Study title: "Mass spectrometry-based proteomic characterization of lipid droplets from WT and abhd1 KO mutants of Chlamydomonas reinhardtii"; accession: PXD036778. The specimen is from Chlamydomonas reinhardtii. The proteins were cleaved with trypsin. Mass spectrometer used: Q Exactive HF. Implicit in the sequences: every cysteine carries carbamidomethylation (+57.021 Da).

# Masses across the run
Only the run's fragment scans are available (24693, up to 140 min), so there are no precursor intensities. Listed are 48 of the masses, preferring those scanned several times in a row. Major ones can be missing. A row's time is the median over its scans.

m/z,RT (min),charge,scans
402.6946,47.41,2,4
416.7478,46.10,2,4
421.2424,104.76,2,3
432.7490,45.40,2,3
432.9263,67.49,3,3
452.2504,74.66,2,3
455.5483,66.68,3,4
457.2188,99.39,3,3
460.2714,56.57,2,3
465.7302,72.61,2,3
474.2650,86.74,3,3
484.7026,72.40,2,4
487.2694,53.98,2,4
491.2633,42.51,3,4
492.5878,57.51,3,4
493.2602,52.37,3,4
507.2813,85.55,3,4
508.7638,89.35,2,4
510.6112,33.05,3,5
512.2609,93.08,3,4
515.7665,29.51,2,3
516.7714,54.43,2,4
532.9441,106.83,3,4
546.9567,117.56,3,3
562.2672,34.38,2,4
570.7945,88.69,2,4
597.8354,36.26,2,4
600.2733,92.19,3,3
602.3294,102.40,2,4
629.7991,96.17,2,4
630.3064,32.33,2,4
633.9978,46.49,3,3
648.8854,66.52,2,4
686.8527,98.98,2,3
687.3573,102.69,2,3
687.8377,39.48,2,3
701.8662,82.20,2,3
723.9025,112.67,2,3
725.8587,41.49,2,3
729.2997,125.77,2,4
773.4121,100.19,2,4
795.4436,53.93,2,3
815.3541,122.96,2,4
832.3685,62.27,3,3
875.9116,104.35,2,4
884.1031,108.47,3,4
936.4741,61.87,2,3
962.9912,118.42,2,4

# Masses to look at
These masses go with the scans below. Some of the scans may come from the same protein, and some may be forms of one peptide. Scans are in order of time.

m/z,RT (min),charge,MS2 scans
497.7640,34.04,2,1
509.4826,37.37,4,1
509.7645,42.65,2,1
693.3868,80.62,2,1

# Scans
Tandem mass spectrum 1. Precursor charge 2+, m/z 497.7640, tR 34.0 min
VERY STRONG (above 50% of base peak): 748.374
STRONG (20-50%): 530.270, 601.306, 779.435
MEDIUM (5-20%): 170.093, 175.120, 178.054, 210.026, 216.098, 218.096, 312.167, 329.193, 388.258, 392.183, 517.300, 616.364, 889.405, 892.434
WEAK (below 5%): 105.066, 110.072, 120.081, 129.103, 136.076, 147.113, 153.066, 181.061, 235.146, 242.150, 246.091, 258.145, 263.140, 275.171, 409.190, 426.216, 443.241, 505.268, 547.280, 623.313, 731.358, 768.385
Explained peaks:
147.113 → y1 +K
275.171 → y2 +Q
388.258 → y3 +L
517.300 → y4 +E
616.364 → y5 +V
779.435 → y6 +Y
216.098 → b2 +SQ
129.103 → y1-H2O
258.145 → y2-NH3
136.076 → imm. Y
Match: SQYVELQK, probability 0.99
From: AB hydrolase-1 domain-containing protein (CHLRE_11g481250v5, A0A2K3D8Q3)

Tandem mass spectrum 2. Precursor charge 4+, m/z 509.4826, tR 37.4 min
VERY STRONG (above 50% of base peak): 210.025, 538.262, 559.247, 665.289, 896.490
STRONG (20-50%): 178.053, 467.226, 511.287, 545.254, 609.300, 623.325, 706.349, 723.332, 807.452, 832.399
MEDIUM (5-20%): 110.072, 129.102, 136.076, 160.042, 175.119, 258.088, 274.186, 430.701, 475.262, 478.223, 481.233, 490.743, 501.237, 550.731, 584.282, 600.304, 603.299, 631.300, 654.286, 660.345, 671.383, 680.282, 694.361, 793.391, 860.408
Explained peaks:
175.119 → y1 +R
467.226 → y3 +YE
538.262 → y4 +A
609.300 → y5 +A
706.349 → y6 +P
723.332 → b8
860.408 → b9 +H
430.701 → b9^2
559.247 → b11^2 +PC
665.289 → b13^2 +PD
110.072 → imm. H
136.076 → imm. Y
Match: GATHADAVHPCPDPAAYER, probability 0.90
From: AB hydrolase-1 domain-containing protein (CHLRE_11g481250v5, A0A2K3D8Q3)

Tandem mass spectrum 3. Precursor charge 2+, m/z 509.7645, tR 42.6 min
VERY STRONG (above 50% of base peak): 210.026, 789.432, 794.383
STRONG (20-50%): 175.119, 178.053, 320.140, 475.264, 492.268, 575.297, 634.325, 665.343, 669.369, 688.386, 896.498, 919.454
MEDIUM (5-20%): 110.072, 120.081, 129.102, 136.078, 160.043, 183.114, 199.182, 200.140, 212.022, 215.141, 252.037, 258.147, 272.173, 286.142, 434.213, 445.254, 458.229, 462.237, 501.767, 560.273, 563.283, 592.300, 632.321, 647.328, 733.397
Explained peaks:
462.237 → y3 +WEK
563.283 → y4 +T
634.325 → y5 +A
733.397 → y6 +V
919.454 → y8 +GE
286.142 → b3 +VGE
129.102 → a2
258.147 → a3
Match: VGEVATWEK, probability 0.99
From: PNPLA domain-containing protein (CHLRE_17g699100v5, A0A2K3CNU4)

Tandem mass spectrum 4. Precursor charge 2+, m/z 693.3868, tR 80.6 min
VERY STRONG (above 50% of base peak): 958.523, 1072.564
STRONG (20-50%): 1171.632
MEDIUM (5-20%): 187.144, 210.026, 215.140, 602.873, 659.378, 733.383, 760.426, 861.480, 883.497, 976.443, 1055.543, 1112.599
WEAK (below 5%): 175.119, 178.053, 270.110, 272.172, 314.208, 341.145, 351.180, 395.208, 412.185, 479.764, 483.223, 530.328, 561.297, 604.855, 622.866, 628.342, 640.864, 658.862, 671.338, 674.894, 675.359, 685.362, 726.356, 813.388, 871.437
Explained peaks:
175.119 → y1 +R
530.328 → y4 +ELI
659.378 → y5 +E
760.426 → y6 +T
861.480 → y7 +T
958.523 → y8 +P
479.764 → y8^2
1072.564 → y9 +N
1171.632 → y10 +V
215.140 → b2 +TI
314.208 → b3 +V
1055.543 → y9-NH3
187.144 → a2
Match: TIVNPTTEELIR, probability 0.99
From: PNPLA domain-containing protein (CHLRE_17g699100v5, A0A2K3CNU4)

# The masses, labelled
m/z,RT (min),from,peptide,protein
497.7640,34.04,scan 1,SQYVELQK,AB hydrolase-1 domain-containing protein (A0A2K3D8Q3)
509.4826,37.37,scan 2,GATHADAVHPCPDPAAYER,AB hydrolase-1 domain-containing protein (A0A2K3D8Q3)
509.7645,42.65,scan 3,VGEVATWEK,PNPLA domain-containing protein (A0A2K3CNU4)
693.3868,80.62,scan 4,TIVNPTTEELIR,PNPLA domain-containing protein (A0A2K3CNU4)

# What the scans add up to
- Scans 1 and 2: 2 peptides of AB hydrolase-1 domain-containing protein (CHLRE_11g481250v5, A0A2K3D8Q3). These scans cover residues 248-255 and 351-369 of its 381 residues.
- Scans 3 and 4: 2 peptides of PNPLA domain-containing protein (CHLRE_17g699100v5, A0A2K3CNU4). These scans cover residues 433-444 and 448-456 of its 939 residues.